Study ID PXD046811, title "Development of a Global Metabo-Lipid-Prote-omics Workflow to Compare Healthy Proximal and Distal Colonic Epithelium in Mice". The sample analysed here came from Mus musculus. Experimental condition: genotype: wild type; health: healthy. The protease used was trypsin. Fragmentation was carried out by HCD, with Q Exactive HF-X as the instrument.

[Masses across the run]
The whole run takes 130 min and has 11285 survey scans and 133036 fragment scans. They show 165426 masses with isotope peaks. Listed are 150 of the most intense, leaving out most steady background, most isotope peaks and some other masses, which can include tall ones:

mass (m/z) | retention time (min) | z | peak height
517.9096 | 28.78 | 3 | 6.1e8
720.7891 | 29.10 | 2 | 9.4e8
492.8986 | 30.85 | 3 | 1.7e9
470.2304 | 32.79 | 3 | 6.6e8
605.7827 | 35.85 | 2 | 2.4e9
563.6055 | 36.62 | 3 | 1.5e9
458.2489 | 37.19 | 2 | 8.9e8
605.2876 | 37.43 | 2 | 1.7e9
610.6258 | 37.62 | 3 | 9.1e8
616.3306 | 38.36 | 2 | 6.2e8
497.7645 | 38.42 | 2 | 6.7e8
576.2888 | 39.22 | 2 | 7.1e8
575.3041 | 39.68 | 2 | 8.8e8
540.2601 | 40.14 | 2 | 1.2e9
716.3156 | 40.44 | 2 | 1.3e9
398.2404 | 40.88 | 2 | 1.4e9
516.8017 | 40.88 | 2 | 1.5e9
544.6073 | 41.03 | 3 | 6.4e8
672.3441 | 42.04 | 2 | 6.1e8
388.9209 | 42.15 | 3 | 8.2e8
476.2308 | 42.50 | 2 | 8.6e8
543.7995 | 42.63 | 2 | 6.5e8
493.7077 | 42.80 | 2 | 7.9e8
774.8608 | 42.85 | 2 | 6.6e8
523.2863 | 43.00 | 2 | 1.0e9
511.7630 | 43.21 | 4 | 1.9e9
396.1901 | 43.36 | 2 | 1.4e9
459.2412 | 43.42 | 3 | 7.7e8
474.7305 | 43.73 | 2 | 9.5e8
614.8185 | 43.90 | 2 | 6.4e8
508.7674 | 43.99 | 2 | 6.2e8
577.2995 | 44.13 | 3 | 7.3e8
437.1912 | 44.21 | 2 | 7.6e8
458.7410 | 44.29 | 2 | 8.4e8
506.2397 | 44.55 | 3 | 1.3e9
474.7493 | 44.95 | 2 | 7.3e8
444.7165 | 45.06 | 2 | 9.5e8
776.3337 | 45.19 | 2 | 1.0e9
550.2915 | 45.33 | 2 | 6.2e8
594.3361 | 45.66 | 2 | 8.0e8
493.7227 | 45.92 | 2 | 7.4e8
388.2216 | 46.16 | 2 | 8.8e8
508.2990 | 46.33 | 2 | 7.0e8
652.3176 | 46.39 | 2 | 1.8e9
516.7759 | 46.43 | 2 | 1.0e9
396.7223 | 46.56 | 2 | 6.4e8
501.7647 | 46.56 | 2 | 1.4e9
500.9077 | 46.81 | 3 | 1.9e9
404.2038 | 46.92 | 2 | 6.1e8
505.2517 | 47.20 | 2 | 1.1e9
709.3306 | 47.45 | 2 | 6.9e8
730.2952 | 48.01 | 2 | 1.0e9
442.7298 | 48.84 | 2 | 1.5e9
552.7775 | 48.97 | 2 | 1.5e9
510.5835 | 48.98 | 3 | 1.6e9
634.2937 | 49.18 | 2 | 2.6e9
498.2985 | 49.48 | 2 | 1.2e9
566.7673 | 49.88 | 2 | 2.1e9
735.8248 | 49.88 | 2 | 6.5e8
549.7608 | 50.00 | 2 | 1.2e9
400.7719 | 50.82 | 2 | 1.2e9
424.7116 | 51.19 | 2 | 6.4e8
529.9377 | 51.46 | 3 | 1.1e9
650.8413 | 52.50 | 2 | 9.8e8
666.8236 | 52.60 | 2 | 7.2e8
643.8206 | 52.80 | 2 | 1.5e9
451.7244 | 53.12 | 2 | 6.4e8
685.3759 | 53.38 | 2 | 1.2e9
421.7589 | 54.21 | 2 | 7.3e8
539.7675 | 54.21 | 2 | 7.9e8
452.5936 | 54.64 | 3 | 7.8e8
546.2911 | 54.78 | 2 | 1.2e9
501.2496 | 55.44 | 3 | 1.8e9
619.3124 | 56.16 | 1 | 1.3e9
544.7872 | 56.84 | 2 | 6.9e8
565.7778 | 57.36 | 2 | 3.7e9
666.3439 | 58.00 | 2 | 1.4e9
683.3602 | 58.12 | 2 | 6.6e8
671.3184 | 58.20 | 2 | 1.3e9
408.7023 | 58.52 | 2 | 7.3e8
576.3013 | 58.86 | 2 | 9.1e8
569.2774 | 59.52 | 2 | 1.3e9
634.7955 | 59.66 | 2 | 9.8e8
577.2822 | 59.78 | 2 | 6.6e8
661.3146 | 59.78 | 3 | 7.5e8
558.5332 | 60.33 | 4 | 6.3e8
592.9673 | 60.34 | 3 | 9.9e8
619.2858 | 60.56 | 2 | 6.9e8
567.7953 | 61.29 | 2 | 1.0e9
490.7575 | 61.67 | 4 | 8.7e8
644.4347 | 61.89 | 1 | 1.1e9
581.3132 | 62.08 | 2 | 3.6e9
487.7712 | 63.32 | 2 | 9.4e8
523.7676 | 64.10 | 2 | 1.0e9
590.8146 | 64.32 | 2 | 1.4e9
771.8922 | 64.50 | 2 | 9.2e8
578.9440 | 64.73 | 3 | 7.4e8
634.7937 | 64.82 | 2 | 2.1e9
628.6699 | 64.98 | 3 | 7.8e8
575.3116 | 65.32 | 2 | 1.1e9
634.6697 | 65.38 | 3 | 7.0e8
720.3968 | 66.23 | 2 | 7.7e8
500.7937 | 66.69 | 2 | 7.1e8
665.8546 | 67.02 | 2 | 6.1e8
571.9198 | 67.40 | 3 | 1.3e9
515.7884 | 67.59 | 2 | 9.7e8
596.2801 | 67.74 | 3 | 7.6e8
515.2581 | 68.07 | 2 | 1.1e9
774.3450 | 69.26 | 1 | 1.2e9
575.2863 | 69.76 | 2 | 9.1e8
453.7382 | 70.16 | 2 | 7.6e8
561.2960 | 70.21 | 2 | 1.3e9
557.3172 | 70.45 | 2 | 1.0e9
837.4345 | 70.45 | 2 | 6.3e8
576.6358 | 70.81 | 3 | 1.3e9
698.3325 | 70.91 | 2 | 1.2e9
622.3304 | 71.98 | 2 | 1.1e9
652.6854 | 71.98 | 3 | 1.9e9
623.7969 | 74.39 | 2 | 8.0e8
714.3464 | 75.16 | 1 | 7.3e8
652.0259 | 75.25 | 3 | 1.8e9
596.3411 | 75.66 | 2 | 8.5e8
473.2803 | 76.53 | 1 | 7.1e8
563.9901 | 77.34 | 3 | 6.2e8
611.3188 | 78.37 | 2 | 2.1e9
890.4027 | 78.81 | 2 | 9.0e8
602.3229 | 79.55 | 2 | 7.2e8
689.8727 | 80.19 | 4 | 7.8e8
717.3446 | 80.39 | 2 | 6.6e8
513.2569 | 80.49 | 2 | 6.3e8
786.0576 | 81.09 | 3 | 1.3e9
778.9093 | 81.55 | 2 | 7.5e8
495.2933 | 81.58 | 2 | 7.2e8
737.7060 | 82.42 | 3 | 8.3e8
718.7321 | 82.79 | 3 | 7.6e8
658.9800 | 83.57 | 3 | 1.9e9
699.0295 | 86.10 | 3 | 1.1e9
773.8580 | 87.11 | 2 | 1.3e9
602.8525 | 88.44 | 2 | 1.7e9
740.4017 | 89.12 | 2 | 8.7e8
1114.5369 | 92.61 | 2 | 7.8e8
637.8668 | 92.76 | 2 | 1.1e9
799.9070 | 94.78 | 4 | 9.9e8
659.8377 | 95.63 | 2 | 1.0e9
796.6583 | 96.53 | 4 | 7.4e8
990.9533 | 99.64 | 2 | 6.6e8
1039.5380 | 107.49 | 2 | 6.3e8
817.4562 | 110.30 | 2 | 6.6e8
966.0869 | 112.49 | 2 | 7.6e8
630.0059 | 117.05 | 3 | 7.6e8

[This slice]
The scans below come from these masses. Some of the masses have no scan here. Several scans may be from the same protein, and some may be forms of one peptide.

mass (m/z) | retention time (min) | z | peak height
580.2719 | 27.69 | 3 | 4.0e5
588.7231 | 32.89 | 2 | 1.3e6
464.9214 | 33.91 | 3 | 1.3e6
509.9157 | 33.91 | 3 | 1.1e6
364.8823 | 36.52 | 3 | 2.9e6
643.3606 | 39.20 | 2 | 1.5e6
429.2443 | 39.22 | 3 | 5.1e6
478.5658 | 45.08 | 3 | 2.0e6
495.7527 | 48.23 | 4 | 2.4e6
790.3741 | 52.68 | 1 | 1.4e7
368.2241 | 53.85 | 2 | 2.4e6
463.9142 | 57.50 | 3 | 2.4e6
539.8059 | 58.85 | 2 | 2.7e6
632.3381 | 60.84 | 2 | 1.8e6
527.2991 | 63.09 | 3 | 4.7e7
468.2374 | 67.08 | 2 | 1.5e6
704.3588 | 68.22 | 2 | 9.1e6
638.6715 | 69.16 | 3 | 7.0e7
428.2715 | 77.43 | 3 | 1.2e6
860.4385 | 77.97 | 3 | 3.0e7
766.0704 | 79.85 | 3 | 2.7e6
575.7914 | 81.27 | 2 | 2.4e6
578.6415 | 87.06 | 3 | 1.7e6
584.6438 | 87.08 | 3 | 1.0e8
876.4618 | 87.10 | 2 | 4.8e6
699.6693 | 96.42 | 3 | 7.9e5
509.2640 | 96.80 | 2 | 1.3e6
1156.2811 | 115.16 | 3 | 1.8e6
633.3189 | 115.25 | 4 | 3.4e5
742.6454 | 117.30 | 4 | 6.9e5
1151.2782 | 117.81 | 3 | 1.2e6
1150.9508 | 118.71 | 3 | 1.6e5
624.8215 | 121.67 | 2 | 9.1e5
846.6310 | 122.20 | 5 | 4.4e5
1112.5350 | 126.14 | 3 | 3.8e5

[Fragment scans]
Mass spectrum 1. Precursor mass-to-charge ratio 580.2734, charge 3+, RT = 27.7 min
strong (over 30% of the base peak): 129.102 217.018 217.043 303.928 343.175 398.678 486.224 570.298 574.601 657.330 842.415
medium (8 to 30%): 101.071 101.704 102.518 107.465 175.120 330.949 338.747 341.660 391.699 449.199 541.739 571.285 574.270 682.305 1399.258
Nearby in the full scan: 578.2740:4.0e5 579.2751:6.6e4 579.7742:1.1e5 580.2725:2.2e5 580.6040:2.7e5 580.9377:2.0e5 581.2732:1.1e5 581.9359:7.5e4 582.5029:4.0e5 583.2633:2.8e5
Proposed peptides:
* SRWDHNTGQSPSNPR: 90%
Peak labels:
  175.120 y1
  570.298 y5
  657.330 y6
  842.415 y8
  682.305 b5
  341.660 b5 2+
  398.678 b6 2+
  449.199 b7 2+
  541.739 b9 2+
  574.270 p-H2O 3+
  574.601 p-NH3 3+
  101.071 immonium Q

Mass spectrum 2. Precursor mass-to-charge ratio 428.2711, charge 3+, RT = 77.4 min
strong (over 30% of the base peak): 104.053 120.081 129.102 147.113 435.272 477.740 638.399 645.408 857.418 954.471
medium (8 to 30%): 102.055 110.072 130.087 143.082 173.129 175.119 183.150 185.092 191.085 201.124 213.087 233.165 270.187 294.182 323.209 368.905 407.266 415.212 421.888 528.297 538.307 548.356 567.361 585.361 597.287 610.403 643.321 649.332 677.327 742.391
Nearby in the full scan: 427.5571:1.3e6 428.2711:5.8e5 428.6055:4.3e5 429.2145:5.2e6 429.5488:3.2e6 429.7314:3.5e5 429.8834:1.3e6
Proposed peptides:
* ISRPIAPIFIR: 99%
Peak labels:
  175.119 y1
  435.272 y3
  548.356 y4
  645.408 y5
  323.209 y5 2+
  585.361 y10 2+
  201.124 b2
  567.361 b5
  638.399 b6
  173.129 a2
  610.403 a6
  120.081 immonium F
Probable co-eluting peptide: ISMPDVDLHMK (3+), giving y1 147.113, y3 415.212, y4 528.297, y5 643.321, y6 742.391, y7 857.418, y8 954.471

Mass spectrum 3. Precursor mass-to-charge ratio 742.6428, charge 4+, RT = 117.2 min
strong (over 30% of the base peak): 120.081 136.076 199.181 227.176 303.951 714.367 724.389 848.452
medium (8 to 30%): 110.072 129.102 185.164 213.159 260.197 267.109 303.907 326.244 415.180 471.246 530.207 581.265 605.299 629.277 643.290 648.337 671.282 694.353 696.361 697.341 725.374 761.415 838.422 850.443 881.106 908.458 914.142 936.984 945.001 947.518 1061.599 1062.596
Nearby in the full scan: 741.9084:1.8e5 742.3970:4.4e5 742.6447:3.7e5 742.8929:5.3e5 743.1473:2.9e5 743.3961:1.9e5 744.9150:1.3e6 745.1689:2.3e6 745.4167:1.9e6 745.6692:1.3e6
Proposed peptides:
* ILVVADNNKDGKISFEEFVSLMQELK at M+1: 70%
* ILVVADN[+0.9840]NKDGKISFEEFVSLMQELK: 10%
* ILVVADNN[+0.9840]KDGKISFEEFVSLMQELK: 10%
Peak labels, assuming the first:
  260.197 y2
  648.337 y5
  761.415 y6
  848.452 y7
  947.518 y8
  850.443 y14 2+
  881.106 y23 3+
  914.142 y24 3+
  227.176 b2
  326.244 b3
  936.984 b17 2+
  129.102 y1-H2O
  199.181 a2
  120.081 immonium F

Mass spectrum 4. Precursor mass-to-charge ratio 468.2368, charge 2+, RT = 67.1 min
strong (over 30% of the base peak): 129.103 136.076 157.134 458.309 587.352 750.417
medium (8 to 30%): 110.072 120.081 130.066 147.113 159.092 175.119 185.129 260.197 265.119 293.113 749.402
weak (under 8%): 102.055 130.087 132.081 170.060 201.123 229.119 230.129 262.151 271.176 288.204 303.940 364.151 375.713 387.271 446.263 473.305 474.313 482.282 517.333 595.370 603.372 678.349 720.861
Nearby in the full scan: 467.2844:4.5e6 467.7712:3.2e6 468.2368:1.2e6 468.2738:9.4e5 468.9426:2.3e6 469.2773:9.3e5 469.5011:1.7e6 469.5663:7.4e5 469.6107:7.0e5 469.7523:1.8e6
Proposed peptides:
* WATMADLK: 90%
Peak labels:
  147.113 y1
  260.197 y2
  446.263 y4
  678.349 y6
  129.103 y1-H2O
  130.087 y1-NH3
  230.129 a2
  159.092 immonium W
Probable co-eluting peptide: AIYEAVLR (2+), giving y1 175.119, b2 185.129, y2 288.204, y3 387.271, y4 458.309, y5 587.352, y6 750.417

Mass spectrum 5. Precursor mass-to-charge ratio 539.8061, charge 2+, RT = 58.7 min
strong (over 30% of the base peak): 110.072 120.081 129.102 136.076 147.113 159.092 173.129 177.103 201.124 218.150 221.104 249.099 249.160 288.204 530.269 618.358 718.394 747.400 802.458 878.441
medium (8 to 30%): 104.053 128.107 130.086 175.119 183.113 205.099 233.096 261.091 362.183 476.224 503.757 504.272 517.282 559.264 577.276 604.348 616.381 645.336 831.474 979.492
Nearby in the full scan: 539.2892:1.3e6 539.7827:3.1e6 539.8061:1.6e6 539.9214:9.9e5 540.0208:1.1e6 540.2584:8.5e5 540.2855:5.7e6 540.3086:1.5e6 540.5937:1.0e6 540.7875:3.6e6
Proposed peptides:
* YLWNNIKK: 99%
Peak labels:
  147.113 y1
  616.381 y5
  802.458 y6
  577.276 b4
  129.102 y1-H2O
  130.086 y1-NH3
  559.264 b4-H2O
  249.160 a2
  136.076 immonium Y
  159.092 immonium W

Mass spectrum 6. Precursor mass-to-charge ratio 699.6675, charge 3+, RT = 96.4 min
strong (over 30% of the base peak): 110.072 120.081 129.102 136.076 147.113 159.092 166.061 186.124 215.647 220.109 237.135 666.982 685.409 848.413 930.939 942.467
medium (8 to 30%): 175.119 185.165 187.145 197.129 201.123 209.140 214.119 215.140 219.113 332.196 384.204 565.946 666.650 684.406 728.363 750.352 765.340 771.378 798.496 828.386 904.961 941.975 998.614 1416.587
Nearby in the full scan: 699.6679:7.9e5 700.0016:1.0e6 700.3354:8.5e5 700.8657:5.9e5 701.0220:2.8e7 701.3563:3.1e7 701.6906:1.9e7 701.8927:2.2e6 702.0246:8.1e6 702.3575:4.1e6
Proposed peptides:
* VHFALLGTWDEKMDC[+57.0215]FK: 90%
Peak labels:
  147.113 y1
  1416.587 y11
  765.340 y12 2+
  930.939 y15 2+
  666.650 y16 3+
  237.135 b2
  384.204 b3
  129.102 y1-H2O
  209.140 a2
  332.196 int. FAL
  110.072 immonium H
  120.081 immonium F
  159.092 immonium W
  666.982 y16 3+ isotope

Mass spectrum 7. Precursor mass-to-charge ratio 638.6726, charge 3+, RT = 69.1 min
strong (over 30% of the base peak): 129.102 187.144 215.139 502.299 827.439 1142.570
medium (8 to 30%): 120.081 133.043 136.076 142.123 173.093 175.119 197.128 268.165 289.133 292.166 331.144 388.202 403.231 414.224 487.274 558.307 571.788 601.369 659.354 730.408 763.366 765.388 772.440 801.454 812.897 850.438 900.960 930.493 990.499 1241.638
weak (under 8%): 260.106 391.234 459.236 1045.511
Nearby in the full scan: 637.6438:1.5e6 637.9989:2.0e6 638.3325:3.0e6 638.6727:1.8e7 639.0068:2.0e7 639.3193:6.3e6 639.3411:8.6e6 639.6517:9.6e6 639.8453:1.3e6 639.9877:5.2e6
Proposed peptides:
* ITAVC[+57.0215]KVPDEAEVVVER: 99%
Peak labels:
  175.119 y1
  403.231 y3
  502.299 y4
  601.369 y5
  730.408 y6
  801.454 y7
  930.493 y8
  1045.511 y9
  1142.570 y10
  571.788 y10 2+
  1241.638 y11
  765.388 y13 2+
  850.438 y15 2+
  900.960 y16 2+
  215.139 b2
  772.440 b7
  197.128 b2-H2O
  268.165 b3-H2O
  187.144 a2
  173.093 int. TA
  260.106 int. VC[+57.0215]
  289.133 int. C[+57.0215]K
  331.144 int. AVC[+57.0215]
  388.202 int. VC[+57.0215]K
  459.236 int. AVC[+57.0215]K
  133.043 immonium C(cam)

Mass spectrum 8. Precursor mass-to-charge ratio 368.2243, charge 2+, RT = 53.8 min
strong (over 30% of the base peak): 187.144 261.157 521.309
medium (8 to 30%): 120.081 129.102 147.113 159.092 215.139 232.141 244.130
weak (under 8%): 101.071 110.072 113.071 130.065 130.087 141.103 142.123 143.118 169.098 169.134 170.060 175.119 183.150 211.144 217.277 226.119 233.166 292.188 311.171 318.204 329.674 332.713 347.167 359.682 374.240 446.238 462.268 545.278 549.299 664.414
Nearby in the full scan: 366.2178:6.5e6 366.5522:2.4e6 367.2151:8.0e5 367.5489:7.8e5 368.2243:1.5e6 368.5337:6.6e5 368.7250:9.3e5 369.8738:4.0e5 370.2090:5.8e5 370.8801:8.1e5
Proposed peptides:
* TIFGGIK: 40%
* TLFGGLK: 40%
Leucine and isoleucine cannot be told apart here.
Peak labels, assuming the first:
  147.113 y1
  374.240 y4
  521.309 y5
  261.157 y5 2+
  215.139 b2
  129.102 y1-H2O
  130.087 y1-NH3
  187.144 a2
  120.081 immonium F

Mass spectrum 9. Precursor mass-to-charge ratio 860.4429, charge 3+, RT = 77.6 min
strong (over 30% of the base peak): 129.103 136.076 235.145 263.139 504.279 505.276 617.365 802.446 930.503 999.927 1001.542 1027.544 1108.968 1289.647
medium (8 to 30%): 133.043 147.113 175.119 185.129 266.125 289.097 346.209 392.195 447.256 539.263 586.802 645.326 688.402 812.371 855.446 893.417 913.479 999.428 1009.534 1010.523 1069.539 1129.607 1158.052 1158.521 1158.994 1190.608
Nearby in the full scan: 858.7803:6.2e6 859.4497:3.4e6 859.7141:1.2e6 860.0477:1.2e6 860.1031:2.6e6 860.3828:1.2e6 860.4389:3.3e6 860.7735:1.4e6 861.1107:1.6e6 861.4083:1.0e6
Proposed peptides: none found

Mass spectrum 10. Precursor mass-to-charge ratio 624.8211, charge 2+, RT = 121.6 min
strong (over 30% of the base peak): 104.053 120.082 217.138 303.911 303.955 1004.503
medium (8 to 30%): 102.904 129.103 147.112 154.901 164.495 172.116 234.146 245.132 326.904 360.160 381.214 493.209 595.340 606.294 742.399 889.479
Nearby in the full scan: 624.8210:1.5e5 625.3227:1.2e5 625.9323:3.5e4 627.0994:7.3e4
Proposed peptides:
* MLDFFTIFSK: 99%
Peak labels:
  147.112 y1
  234.146 y2
  381.214 y3
  595.340 y5
  742.399 y6
  889.479 y7
  1004.503 y8
  245.132 b2
  360.160 b3
  129.103 y1-H2O
  217.138 a2
  104.053 immonium M
  120.082 immonium F

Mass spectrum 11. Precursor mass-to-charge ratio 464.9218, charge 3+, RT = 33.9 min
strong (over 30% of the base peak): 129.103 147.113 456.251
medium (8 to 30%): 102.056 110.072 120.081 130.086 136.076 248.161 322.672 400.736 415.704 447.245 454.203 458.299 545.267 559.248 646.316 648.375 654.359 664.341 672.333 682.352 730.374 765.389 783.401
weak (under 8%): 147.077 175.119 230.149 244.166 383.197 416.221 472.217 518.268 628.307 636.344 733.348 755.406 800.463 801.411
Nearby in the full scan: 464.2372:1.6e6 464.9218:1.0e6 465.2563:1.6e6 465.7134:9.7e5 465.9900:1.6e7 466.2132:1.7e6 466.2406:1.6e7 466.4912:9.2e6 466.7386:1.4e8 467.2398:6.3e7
Proposed peptides:
* TTWKEVSKASQK: 90%
Peak labels:
  147.113 y1
  648.375 y6
  646.316 b5
  129.103 y1-H2O
  130.086 y1-NH3
  416.221 y4-NH3
  628.307 b5-H2O
  102.056 immonium E

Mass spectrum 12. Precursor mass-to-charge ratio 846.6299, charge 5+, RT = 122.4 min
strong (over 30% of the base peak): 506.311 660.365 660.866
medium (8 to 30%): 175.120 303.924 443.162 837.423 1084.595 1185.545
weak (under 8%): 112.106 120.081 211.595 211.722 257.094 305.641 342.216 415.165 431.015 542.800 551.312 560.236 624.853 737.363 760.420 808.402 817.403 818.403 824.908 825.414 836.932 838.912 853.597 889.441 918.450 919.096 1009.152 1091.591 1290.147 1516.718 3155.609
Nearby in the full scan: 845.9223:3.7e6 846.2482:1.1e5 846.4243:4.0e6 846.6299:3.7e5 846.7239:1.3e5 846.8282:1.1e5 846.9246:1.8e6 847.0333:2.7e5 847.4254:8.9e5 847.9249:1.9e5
Proposed peptides: unassigned

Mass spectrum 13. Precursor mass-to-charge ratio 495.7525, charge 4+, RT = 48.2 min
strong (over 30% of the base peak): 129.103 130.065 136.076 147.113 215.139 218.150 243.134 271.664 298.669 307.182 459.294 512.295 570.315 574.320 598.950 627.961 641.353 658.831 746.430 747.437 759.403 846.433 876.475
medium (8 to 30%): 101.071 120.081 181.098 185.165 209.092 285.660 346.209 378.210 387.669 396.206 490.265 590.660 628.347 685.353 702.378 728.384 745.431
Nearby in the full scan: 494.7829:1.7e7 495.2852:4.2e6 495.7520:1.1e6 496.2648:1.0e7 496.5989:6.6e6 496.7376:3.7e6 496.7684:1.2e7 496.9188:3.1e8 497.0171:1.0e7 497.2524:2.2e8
Proposed peptides:
* KIENC[+57.0215]NYAVELGKNEAK: 60%
* LDLDLSQFVDVC[+57.0215]IDQAK at M+1: 20%
The fragments do not clearly separate these candidates.
Peak labels, assuming the first:
  147.113 y1
  218.150 y2
  129.103 y1-H2O
  628.347 y6-H2O
  658.831 b11-H2O 2+
  136.076 immonium Y
Probable co-eluting peptide: LRNWASGQDLQAK (3+), giving y3 346.209, y4 459.294, b4 570.315, y5 574.320, b5 641.353, y6 702.378, b6 728.384, y7 759.403, y8 846.433

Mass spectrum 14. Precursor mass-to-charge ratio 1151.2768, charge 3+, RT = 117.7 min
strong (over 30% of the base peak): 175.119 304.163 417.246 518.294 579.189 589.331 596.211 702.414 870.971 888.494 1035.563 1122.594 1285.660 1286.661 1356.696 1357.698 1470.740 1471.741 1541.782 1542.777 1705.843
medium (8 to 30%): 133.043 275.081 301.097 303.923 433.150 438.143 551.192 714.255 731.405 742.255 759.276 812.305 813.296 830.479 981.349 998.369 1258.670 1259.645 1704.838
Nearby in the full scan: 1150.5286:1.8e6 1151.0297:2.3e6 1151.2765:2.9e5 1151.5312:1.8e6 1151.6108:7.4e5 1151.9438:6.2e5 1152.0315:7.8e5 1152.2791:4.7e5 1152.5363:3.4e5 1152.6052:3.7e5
Proposed peptides:
* KPVNVQMLFSNPLDQPVN[+0.9840]NC[+57.0215]VLLVEGSGLLR: 25%
* KPVNVQMLFSNPLDQPVNN[+0.9840]C[+57.0215]VLLVEGSGLLR: 20%
Same sequence; the site is what is uncertain.
Peak labels, assuming the first:
  175.119 y1
  731.405 y7
  830.479 y8
  870.971 y16 2+
  1258.670 b11
  133.043 immonium C(cam)

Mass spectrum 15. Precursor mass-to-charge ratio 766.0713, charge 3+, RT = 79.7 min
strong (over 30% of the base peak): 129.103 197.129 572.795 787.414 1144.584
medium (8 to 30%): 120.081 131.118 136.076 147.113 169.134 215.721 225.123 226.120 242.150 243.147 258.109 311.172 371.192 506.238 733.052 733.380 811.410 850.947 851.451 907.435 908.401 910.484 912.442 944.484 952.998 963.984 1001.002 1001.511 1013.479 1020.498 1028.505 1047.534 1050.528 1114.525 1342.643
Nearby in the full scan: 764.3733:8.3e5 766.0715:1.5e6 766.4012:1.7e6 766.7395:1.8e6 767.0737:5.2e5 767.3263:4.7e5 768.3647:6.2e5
Proposed peptides:
* VPVNWSQVNKPPYPALGGNMK: 99%
Peak labels:
  147.113 y1
  506.238 y5
  787.414 y8
  1047.534 y10
  1144.584 y11
  572.795 y11 2+
  850.947 y16 2+
  1001.002 y18 2+
  1050.528 y19 2+
  733.052 y20 3+
  197.129 b2
  811.410 b7
  910.484 b8
  952.998 b18 2+
  129.103 y1-H2O
  944.484 b18-NH3 2+
  1001.511 b19-NH3 2+
  169.134 a2
  243.147 int. NK
  311.172 int. PVN
  136.076 immonium Y
  733.380 y20 3+ isotope
  851.451 y16 2+ isotope
Probable co-eluting peptide: IQEITEQLDITTSEYEKEK (3+), giving b2 242.150, b3 371.192, y8 1013.479, y9 1114.525, y11 1342.643

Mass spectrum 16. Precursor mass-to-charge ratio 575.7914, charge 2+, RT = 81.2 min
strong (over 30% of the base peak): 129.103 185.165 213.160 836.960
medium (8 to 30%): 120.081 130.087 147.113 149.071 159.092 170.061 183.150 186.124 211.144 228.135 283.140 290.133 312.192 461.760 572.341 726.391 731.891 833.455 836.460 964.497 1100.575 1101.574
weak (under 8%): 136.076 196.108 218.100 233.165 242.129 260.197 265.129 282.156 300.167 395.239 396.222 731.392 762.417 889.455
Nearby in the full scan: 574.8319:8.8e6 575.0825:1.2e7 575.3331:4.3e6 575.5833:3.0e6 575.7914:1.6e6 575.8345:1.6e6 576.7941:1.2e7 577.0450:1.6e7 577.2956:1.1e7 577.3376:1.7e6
Proposed peptides:
* WMAAC[+57.0215]ILASK: 90%
Peak labels:
  147.113 y1
  762.417 y7
  833.455 y8
  964.497 y9
  129.103 y1-H2O
  130.087 y1-NH3
  290.133 a2
  159.092 immonium W

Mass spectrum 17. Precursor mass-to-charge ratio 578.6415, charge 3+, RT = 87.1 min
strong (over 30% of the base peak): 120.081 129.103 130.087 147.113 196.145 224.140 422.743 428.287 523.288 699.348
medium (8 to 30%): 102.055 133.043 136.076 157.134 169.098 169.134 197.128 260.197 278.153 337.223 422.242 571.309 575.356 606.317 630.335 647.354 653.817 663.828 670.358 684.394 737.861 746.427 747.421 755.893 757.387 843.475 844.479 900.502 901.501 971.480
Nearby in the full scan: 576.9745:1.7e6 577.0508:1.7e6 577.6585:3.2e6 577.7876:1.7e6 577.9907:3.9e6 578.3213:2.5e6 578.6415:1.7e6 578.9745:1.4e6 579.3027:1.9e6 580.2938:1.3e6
Proposed peptides: unassigned

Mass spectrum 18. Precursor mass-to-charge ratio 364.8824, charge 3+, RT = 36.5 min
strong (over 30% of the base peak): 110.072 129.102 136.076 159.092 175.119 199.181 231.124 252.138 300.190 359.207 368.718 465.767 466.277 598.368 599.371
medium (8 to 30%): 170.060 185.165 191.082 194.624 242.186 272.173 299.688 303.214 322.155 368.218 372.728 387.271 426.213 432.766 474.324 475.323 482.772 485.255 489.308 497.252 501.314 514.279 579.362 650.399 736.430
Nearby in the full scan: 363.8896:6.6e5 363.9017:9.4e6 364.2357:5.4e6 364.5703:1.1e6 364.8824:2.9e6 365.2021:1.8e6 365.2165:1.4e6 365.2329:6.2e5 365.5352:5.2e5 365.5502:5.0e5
Proposed peptides:
* KWQAIYKR: 99%
Peak labels:
  175.119 y1
  303.214 y2
  466.277 y3
  579.362 y4
  650.399 y5
  482.772 y7 2+
  514.279 b4
  426.213 b3-NH3
  497.252 b4-NH3
  359.207 p-NH3 3+
  136.076 immonium Y
  159.092 immonium W

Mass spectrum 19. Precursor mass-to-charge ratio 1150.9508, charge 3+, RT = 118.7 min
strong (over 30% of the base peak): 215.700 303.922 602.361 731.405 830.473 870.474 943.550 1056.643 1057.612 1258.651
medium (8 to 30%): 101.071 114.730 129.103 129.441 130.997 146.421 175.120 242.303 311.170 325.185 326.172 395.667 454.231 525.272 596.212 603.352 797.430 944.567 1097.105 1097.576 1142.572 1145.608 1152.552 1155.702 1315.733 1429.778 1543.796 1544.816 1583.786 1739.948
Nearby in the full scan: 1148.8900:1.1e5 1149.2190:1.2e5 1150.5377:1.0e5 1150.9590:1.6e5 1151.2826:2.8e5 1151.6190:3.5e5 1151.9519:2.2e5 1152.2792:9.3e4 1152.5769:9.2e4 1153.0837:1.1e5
Proposed peptides:
* KPVNVQMLFSNPLDQPVNNC[+57.0215]VLLVEGSGLLR: 90%
Peak labels:
  175.120 y1
  602.361 y6
  731.405 y7
  830.473 y8
  943.550 y9
  1056.643 y10
  1155.702 y11
  1315.733 y12
  1429.778 y13
  1543.796 y14
  1739.948 y16
  870.474 y16 2+
  1097.105 y20 2+
  797.430 b7
  1258.651 b11
  1145.608 y21-NH3 2+
  325.185 b6-NH3 2+
  311.170 int. PVN
  326.172 int. PLD
  454.231 int. PLDQ
  101.071 immonium Q

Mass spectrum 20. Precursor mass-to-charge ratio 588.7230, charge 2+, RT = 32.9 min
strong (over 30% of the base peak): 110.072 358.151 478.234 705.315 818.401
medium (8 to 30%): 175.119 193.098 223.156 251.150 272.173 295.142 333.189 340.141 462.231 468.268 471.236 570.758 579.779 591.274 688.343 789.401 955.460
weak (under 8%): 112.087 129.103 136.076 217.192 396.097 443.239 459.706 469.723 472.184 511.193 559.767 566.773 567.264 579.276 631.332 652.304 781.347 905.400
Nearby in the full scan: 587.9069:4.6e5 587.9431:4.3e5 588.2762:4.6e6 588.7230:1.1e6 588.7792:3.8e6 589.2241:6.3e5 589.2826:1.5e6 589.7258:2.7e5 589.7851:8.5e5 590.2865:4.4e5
Proposed peptides:
* C[+39.9949]DHEDQYAR: 40%
Peak labels:
  175.119 y1
  652.304 y5
  781.347 y6
  459.706 y7 2+
  396.097 b3
  110.072 immonium H
  112.087 immonium R-NH3
  136.076 immonium Y

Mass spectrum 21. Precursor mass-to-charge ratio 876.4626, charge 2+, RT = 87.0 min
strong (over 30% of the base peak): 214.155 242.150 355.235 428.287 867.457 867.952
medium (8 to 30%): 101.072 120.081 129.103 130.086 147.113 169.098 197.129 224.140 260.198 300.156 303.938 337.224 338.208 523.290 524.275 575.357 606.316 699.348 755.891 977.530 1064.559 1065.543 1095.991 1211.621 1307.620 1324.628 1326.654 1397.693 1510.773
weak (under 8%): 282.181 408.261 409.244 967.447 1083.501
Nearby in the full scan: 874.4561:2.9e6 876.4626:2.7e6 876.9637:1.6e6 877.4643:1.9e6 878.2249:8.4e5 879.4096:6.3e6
Proposed peptides:
* QLLADFSC[+57.0215]NKFPAIK: 99%
Peak labels:
  147.113 y1
  260.198 y2
  428.287 y4
  575.357 y5
  977.530 y8
  1064.559 y9
  1211.621 y10
  606.316 y10 2+
  1326.654 y11
  1397.693 y12
  699.348 y12 2+
  1510.773 y13
  755.891 y13 2+
  242.150 b2
  355.235 b3
  1324.628 b11
  129.103 y1-H2O
  130.086 y1-NH3
  224.140 b2-H2O
  337.224 b3-H2O
  338.208 b3-NH3
  408.261 b4-H2O
  523.290 b5-H2O
  524.275 b5-NH3
  1307.620 b11-NH3
  101.072 a1
  214.155 a2
  867.457 p-H2O 2+
  867.952 p-NH3 2+
  169.098 int. PA
  282.181 int. PAI
  300.156 int. LAD
  120.081 immonium F

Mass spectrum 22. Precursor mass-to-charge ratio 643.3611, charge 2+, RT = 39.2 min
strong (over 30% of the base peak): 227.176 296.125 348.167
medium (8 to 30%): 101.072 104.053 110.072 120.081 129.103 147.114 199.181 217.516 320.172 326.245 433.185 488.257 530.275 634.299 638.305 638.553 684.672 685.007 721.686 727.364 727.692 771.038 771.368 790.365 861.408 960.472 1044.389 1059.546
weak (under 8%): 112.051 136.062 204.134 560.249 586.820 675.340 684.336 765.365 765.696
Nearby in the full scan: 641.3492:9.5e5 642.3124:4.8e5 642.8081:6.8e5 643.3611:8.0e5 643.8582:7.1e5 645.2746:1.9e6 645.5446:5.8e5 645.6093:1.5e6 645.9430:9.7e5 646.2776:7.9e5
Proposed peptides:
* ILVVADNNKDGK: 99%
Peak labels:
  147.114 y1
  204.134 y2
  675.340 y6
  790.365 y7
  861.408 y8
  960.472 y9
  1059.546 y10
  530.275 y10 2+
  586.820 y11 2+
  227.176 b2
  326.245 b3
  129.103 y1-H2O
  199.181 a2

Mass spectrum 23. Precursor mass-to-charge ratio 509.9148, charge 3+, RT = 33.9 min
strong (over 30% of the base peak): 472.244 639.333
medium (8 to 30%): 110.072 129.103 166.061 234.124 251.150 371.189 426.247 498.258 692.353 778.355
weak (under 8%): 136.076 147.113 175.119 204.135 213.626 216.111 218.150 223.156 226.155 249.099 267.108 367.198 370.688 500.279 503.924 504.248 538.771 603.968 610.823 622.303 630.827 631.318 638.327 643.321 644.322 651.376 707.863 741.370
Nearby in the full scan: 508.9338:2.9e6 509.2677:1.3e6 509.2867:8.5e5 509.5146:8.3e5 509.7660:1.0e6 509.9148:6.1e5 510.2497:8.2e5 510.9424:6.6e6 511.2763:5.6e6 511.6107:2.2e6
Proposed peptides:
* EHLTDEDKLNN[+0.9840]AK: 25%
* EHLTDEDKLN[+0.9840]NAK: 20%
Same sequence; the site is what is uncertain.
Peak labels, assuming the first:
  147.113 y1
  218.150 y2
  631.318 y11 2+
  267.108 b2
  129.103 y1-H2O
  622.303 y11-H2O 2+
  249.099 b2-H2O
  504.248 p-NH3 3+
  110.072 immonium H

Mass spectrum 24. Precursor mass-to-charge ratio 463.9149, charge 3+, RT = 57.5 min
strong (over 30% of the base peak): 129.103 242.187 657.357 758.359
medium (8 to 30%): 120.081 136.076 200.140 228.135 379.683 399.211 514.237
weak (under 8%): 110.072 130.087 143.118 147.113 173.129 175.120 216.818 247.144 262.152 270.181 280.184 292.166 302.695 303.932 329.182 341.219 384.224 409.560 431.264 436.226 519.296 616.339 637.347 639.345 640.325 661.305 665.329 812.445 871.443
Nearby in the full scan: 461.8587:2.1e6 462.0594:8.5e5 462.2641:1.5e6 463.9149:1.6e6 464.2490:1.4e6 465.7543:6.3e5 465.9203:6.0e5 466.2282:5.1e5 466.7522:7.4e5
Proposed peptides:
* YKNILPFDHSR: 99%
Peak labels:
  175.120 y1
  262.152 y2
  399.211 y3
  514.237 y4
  661.305 y5
  758.359 y6
  379.683 y6 2+
  871.443 y7
  436.226 y7 2+
  409.560 y10 3+
  292.166 b2
  519.296 b4
  341.219 int. NIL
  110.072 immonium H
  120.081 immonium F
  136.076 immonium Y

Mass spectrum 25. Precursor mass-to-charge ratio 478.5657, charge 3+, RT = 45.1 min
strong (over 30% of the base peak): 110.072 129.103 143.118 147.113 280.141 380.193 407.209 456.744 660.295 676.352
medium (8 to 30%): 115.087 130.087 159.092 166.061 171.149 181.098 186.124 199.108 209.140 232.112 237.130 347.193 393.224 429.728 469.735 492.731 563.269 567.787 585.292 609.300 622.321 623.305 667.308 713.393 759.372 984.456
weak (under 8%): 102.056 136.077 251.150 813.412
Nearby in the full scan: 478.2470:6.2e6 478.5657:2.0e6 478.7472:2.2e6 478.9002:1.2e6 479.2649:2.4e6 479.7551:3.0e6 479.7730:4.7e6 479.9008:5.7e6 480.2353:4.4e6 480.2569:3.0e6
Proposed peptides:
* TYGKPEGPGDAWR: 60%
Peak labels:
  984.456 y9
  492.731 y9 2+
  585.292 y11 2+
  102.056 immonium E
  136.077 immonium Y
  159.092 immonium W

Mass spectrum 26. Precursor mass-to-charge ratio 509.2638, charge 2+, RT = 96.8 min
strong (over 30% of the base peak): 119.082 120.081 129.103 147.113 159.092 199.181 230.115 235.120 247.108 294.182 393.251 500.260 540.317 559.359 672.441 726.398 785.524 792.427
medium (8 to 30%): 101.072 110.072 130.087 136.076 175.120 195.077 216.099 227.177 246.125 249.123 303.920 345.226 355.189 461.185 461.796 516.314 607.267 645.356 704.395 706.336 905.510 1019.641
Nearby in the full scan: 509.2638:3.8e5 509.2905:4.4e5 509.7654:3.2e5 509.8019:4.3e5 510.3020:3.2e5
Proposed peptides:
* QYWFVFK: 99%
Peak labels:
  147.113 y1
  294.182 y2
  393.251 y3
  540.317 y4
  726.398 y5
  129.103 y1-H2O
  130.087 y1-NH3
  355.189 y5-NH3 2+
  461.185 b3-NH3
  607.267 b4-H2O
  706.336 b5-H2O
  101.072 a1
  500.260 p-H2O 2+
  120.081 immonium F
  136.076 immonium Y
  159.092 immonium W
Probable co-eluting peptide: TQEFPHILTLIGR (3+), giving y1 175.120, b2 230.115, y3 345.226, y5 559.359, y6 672.441, y7 785.524, y9 1019.641

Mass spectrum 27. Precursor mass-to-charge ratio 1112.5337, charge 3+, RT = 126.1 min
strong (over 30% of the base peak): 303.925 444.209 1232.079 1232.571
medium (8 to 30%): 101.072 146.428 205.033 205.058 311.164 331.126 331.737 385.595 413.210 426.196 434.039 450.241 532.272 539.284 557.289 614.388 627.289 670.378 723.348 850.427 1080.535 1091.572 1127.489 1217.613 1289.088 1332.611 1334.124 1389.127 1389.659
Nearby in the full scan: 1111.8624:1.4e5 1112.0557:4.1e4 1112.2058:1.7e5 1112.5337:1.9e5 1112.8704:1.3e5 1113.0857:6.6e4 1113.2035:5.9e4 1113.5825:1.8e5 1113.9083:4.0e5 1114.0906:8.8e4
Proposed peptides:
* ISQDLLSNPLC[+57.0215]EQDQDFLHMVTALDTAMK at M+2: 90%
Peak labels:
  450.241 y4
  850.427 y8
  1080.535 y10
  1217.613 y11
  1232.079 y21 2+
  1289.088 y22 2+
  1332.611 y23 2+
  1389.127 y24 2+
  444.209 b4
  557.289 b5
  670.378 b6
  426.196 b4-H2O
  539.284 b5-H2O
  331.126 int. SQD
  101.072 immonium Q
  1232.571 y21 2+ isotope

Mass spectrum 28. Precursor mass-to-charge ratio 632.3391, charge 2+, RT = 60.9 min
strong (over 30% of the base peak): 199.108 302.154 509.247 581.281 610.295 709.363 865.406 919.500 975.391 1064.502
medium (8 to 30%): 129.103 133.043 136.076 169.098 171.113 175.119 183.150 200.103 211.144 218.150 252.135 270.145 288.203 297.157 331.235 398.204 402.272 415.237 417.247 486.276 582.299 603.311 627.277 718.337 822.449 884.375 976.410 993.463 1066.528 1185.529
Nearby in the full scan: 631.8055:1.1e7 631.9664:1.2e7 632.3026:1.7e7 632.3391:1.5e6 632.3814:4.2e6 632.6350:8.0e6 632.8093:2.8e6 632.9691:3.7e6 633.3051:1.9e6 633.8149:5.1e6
Proposed peptides:
* KDDILGVAYNR: 60%
Peak labels:
  175.119 y1
  136.076 immonium Y
Probable co-eluting peptide: KYDGYTSC[+57.0215]PLVTGYNR (3+), giving y4 509.247, y5 610.295, b5 627.277, y6 709.363, y7 822.449, y8 919.500, b8 975.391, b10 1185.529

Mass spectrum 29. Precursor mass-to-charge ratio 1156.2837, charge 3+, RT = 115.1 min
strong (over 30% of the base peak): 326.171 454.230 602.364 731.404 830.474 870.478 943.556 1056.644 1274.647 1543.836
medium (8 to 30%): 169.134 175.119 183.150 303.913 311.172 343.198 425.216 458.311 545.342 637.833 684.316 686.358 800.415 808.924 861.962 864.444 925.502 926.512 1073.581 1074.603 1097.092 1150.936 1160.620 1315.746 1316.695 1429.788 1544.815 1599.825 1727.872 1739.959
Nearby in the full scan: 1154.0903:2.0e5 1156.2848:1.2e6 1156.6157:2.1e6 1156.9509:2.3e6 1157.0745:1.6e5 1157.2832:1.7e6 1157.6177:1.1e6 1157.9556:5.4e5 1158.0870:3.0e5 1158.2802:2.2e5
Against scan 19, this peptide measures about 16.00 Da heavier. Recurring here: scan 19's y8, y9, y10, y12, y13, y16, y16 2+ and y20 2+. Moved by the same mass: that scan's b11 to 1274.647.
Proposed peptides:
* KPVNVQM[+15.9949]LFSNPLDQPVNNC[+57.0215]VLLVEGSGLLR: 99%
Peak labels:
  175.119 y1
  458.311 y4
  545.342 y5
  602.364 y6
  731.404 y7
  830.474 y8
  943.556 y9
  1056.644 y10
  1315.746 y12
  1429.788 y13
  1543.836 y14
  1739.959 y16
  870.478 y16 2+
  1097.092 y20 2+
  926.512 b8
  1073.581 b9
  1160.620 b10
  1274.647 b11
  637.833 b11 2+
  686.358 b12 2+
  1599.825 b14
  800.415 b14 2+
  1727.872 b15
  864.444 b15 2+
  861.962 y16-NH3 2+
  925.502 y17-H2O 2+
  311.172 int. PVN
  326.171 int. PLD
  425.216 int. PVNN
  454.230 int. PLDQ
  684.316 int. PVNNC[+57.0215]V

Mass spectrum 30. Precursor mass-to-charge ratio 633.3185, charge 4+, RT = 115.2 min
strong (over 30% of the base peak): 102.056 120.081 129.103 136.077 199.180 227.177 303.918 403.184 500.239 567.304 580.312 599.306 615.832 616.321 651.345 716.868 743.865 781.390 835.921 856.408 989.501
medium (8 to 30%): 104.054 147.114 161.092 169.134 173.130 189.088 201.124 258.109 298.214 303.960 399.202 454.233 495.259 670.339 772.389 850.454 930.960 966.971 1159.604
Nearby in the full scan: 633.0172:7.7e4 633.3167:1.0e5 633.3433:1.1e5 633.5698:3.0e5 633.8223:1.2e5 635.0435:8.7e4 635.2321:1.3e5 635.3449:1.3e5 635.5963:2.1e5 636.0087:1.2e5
Proposed peptides:
* TSVDPVAADLEMAAGLSDIFKHDK: 99%
Peak labels:
  147.114 y1
  399.202 y3
  989.501 y8
  495.259 y8 2+
  1159.604 y10
  580.312 y10 2+
  615.832 y11 2+
  651.345 y12 2+
  716.868 y13 2+
  781.390 y14 2+
  930.960 y17 2+
  189.088 b2
  403.184 b4
  500.239 b5
  599.306 b6
  670.339 b7
  856.408 b9
  129.103 y1-H2O
  772.389 y14-H2O 2+
  161.092 a2
  173.130 int. LS-CO
  201.124 int. LS
  258.109 int. AAD
  454.233 int. PVAAD
  102.056 immonium E
  104.054 immonium M
  120.081 immonium F

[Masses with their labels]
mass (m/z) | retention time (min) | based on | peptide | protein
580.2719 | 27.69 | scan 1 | SRWDHNTGQSPSNPR | Duox2
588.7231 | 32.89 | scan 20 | C[+39.9949]DHEDQYAR (only a guess) | Fermt1, if the peptide is right
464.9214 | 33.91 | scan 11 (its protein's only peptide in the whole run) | TTWKEVSKASQK | Ccdc187 (rests on one peptide)
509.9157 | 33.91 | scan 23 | EHLTDEDKLNN[+0.9840]AK (only a guess) | Pls1, if the peptide is right
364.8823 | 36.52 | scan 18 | KWQAIYKR | Capns1
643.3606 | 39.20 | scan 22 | ILVVADNNKDGK | Pls1
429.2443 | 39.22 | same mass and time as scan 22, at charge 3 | ILVVADNNKDGK | Pls1
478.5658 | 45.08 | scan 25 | TYGKPEGPGDAWR (uncertain) | Kif1c, if the peptide is right
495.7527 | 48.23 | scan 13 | KIENC[+57.0215]NYAVELGKNEAK (uncertain) | Pls1, if the peptide is right
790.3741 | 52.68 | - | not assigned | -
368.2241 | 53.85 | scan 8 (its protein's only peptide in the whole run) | TIFGGIK (only a guess) | Liph (or a close relative), if the peptide is right (rests on one peptide)
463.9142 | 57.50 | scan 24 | YKNILPFDHSR | Ptpn6
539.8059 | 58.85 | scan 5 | YLWNNIKK | Capns1 (or a close relative)
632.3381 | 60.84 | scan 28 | KDDILGVAYNR (uncertain) | Fermt1, if the peptide is right
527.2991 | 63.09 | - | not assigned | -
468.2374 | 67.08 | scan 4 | WATMADLK | Kif1c
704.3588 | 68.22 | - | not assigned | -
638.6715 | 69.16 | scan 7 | ITAVC[+57.0215]KVPDEAEVVVER | Tgm3
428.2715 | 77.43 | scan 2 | ISRPIAPIFIR | Vwf
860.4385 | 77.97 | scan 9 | not assigned | -
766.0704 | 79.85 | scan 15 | VPVNWSQVNKPPYPALGGNMK | Pls1
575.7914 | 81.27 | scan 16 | WMAAC[+57.0215]ILASK | Fermt1
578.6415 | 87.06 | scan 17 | not assigned | -
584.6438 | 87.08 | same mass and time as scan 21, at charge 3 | QLLADFSC[+57.0215]NKFPAIK | Tgm3
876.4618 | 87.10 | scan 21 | QLLADFSC[+57.0215]NKFPAIK | Tgm3
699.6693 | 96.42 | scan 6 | VHFALLGTWDEKMDC[+57.0215]FK | Osbp
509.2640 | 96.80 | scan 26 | QYWFVFK | Fermt1
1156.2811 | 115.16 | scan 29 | KPVNVQM[+15.9949]LFSNPLDQPVNNC[+57.0215]VLLVEGSGLLR | Tgm3
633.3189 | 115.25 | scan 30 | TSVDPVAADLEMAAGLSDIFKHDK | Ccdc127
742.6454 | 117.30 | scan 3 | ILVVADNNKDGKISFEEFVSLMQELK at M+1 (modification uncertain) | Pls1
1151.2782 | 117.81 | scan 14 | KPVNVQMLFSNPLDQPVN[+0.9840]NC[+57.0215]VLLVEGSGLLR (only a guess) | Tgm3, if the peptide is right
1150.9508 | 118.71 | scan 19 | KPVNVQMLFSNPLDQPVNNC[+57.0215]VLLVEGSGLLR | Tgm3
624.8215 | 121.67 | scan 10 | MLDFFTIFSK | Srpra
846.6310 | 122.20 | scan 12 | not assigned | -
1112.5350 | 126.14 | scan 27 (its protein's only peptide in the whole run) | ISQDLLSNPLC[+57.0215]EQDQDFLHMVTALDTAMK at M+2 | Bin3 (rests on one peptide)

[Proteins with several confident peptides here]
- Scans 3, 15 and 22: 3 peptides of Plastin-1 (Pls1, Q3V0K9). These scans cover residues 59-84 and 437-457 of its 630 residues. Scans 13 and 23 may belong here too.
- Scans 5 and 18: 2 peptides of Calpain small subunit 1 (Capns1, O88456). These scans cover residues 166-180 of its 268 residues. 1 of the peptides could also come from a close relative.
- Scans 7, 19, 21 and 29: 3 peptides of Protein-glutamine gamma-glutamyltransferase E (Tgm3, Q08189). These scans cover residues 572-588, 609-639 and 670-684 of its 693 residues. Scan 14 may belong here too.
- Scans 16 and 26: 2 peptides of Fermitin family homolog 1 (Fermt1, P59113). These scans cover residues 391-397 and 464-473 of its 677 residues. Scans 20 and 28 may belong here too.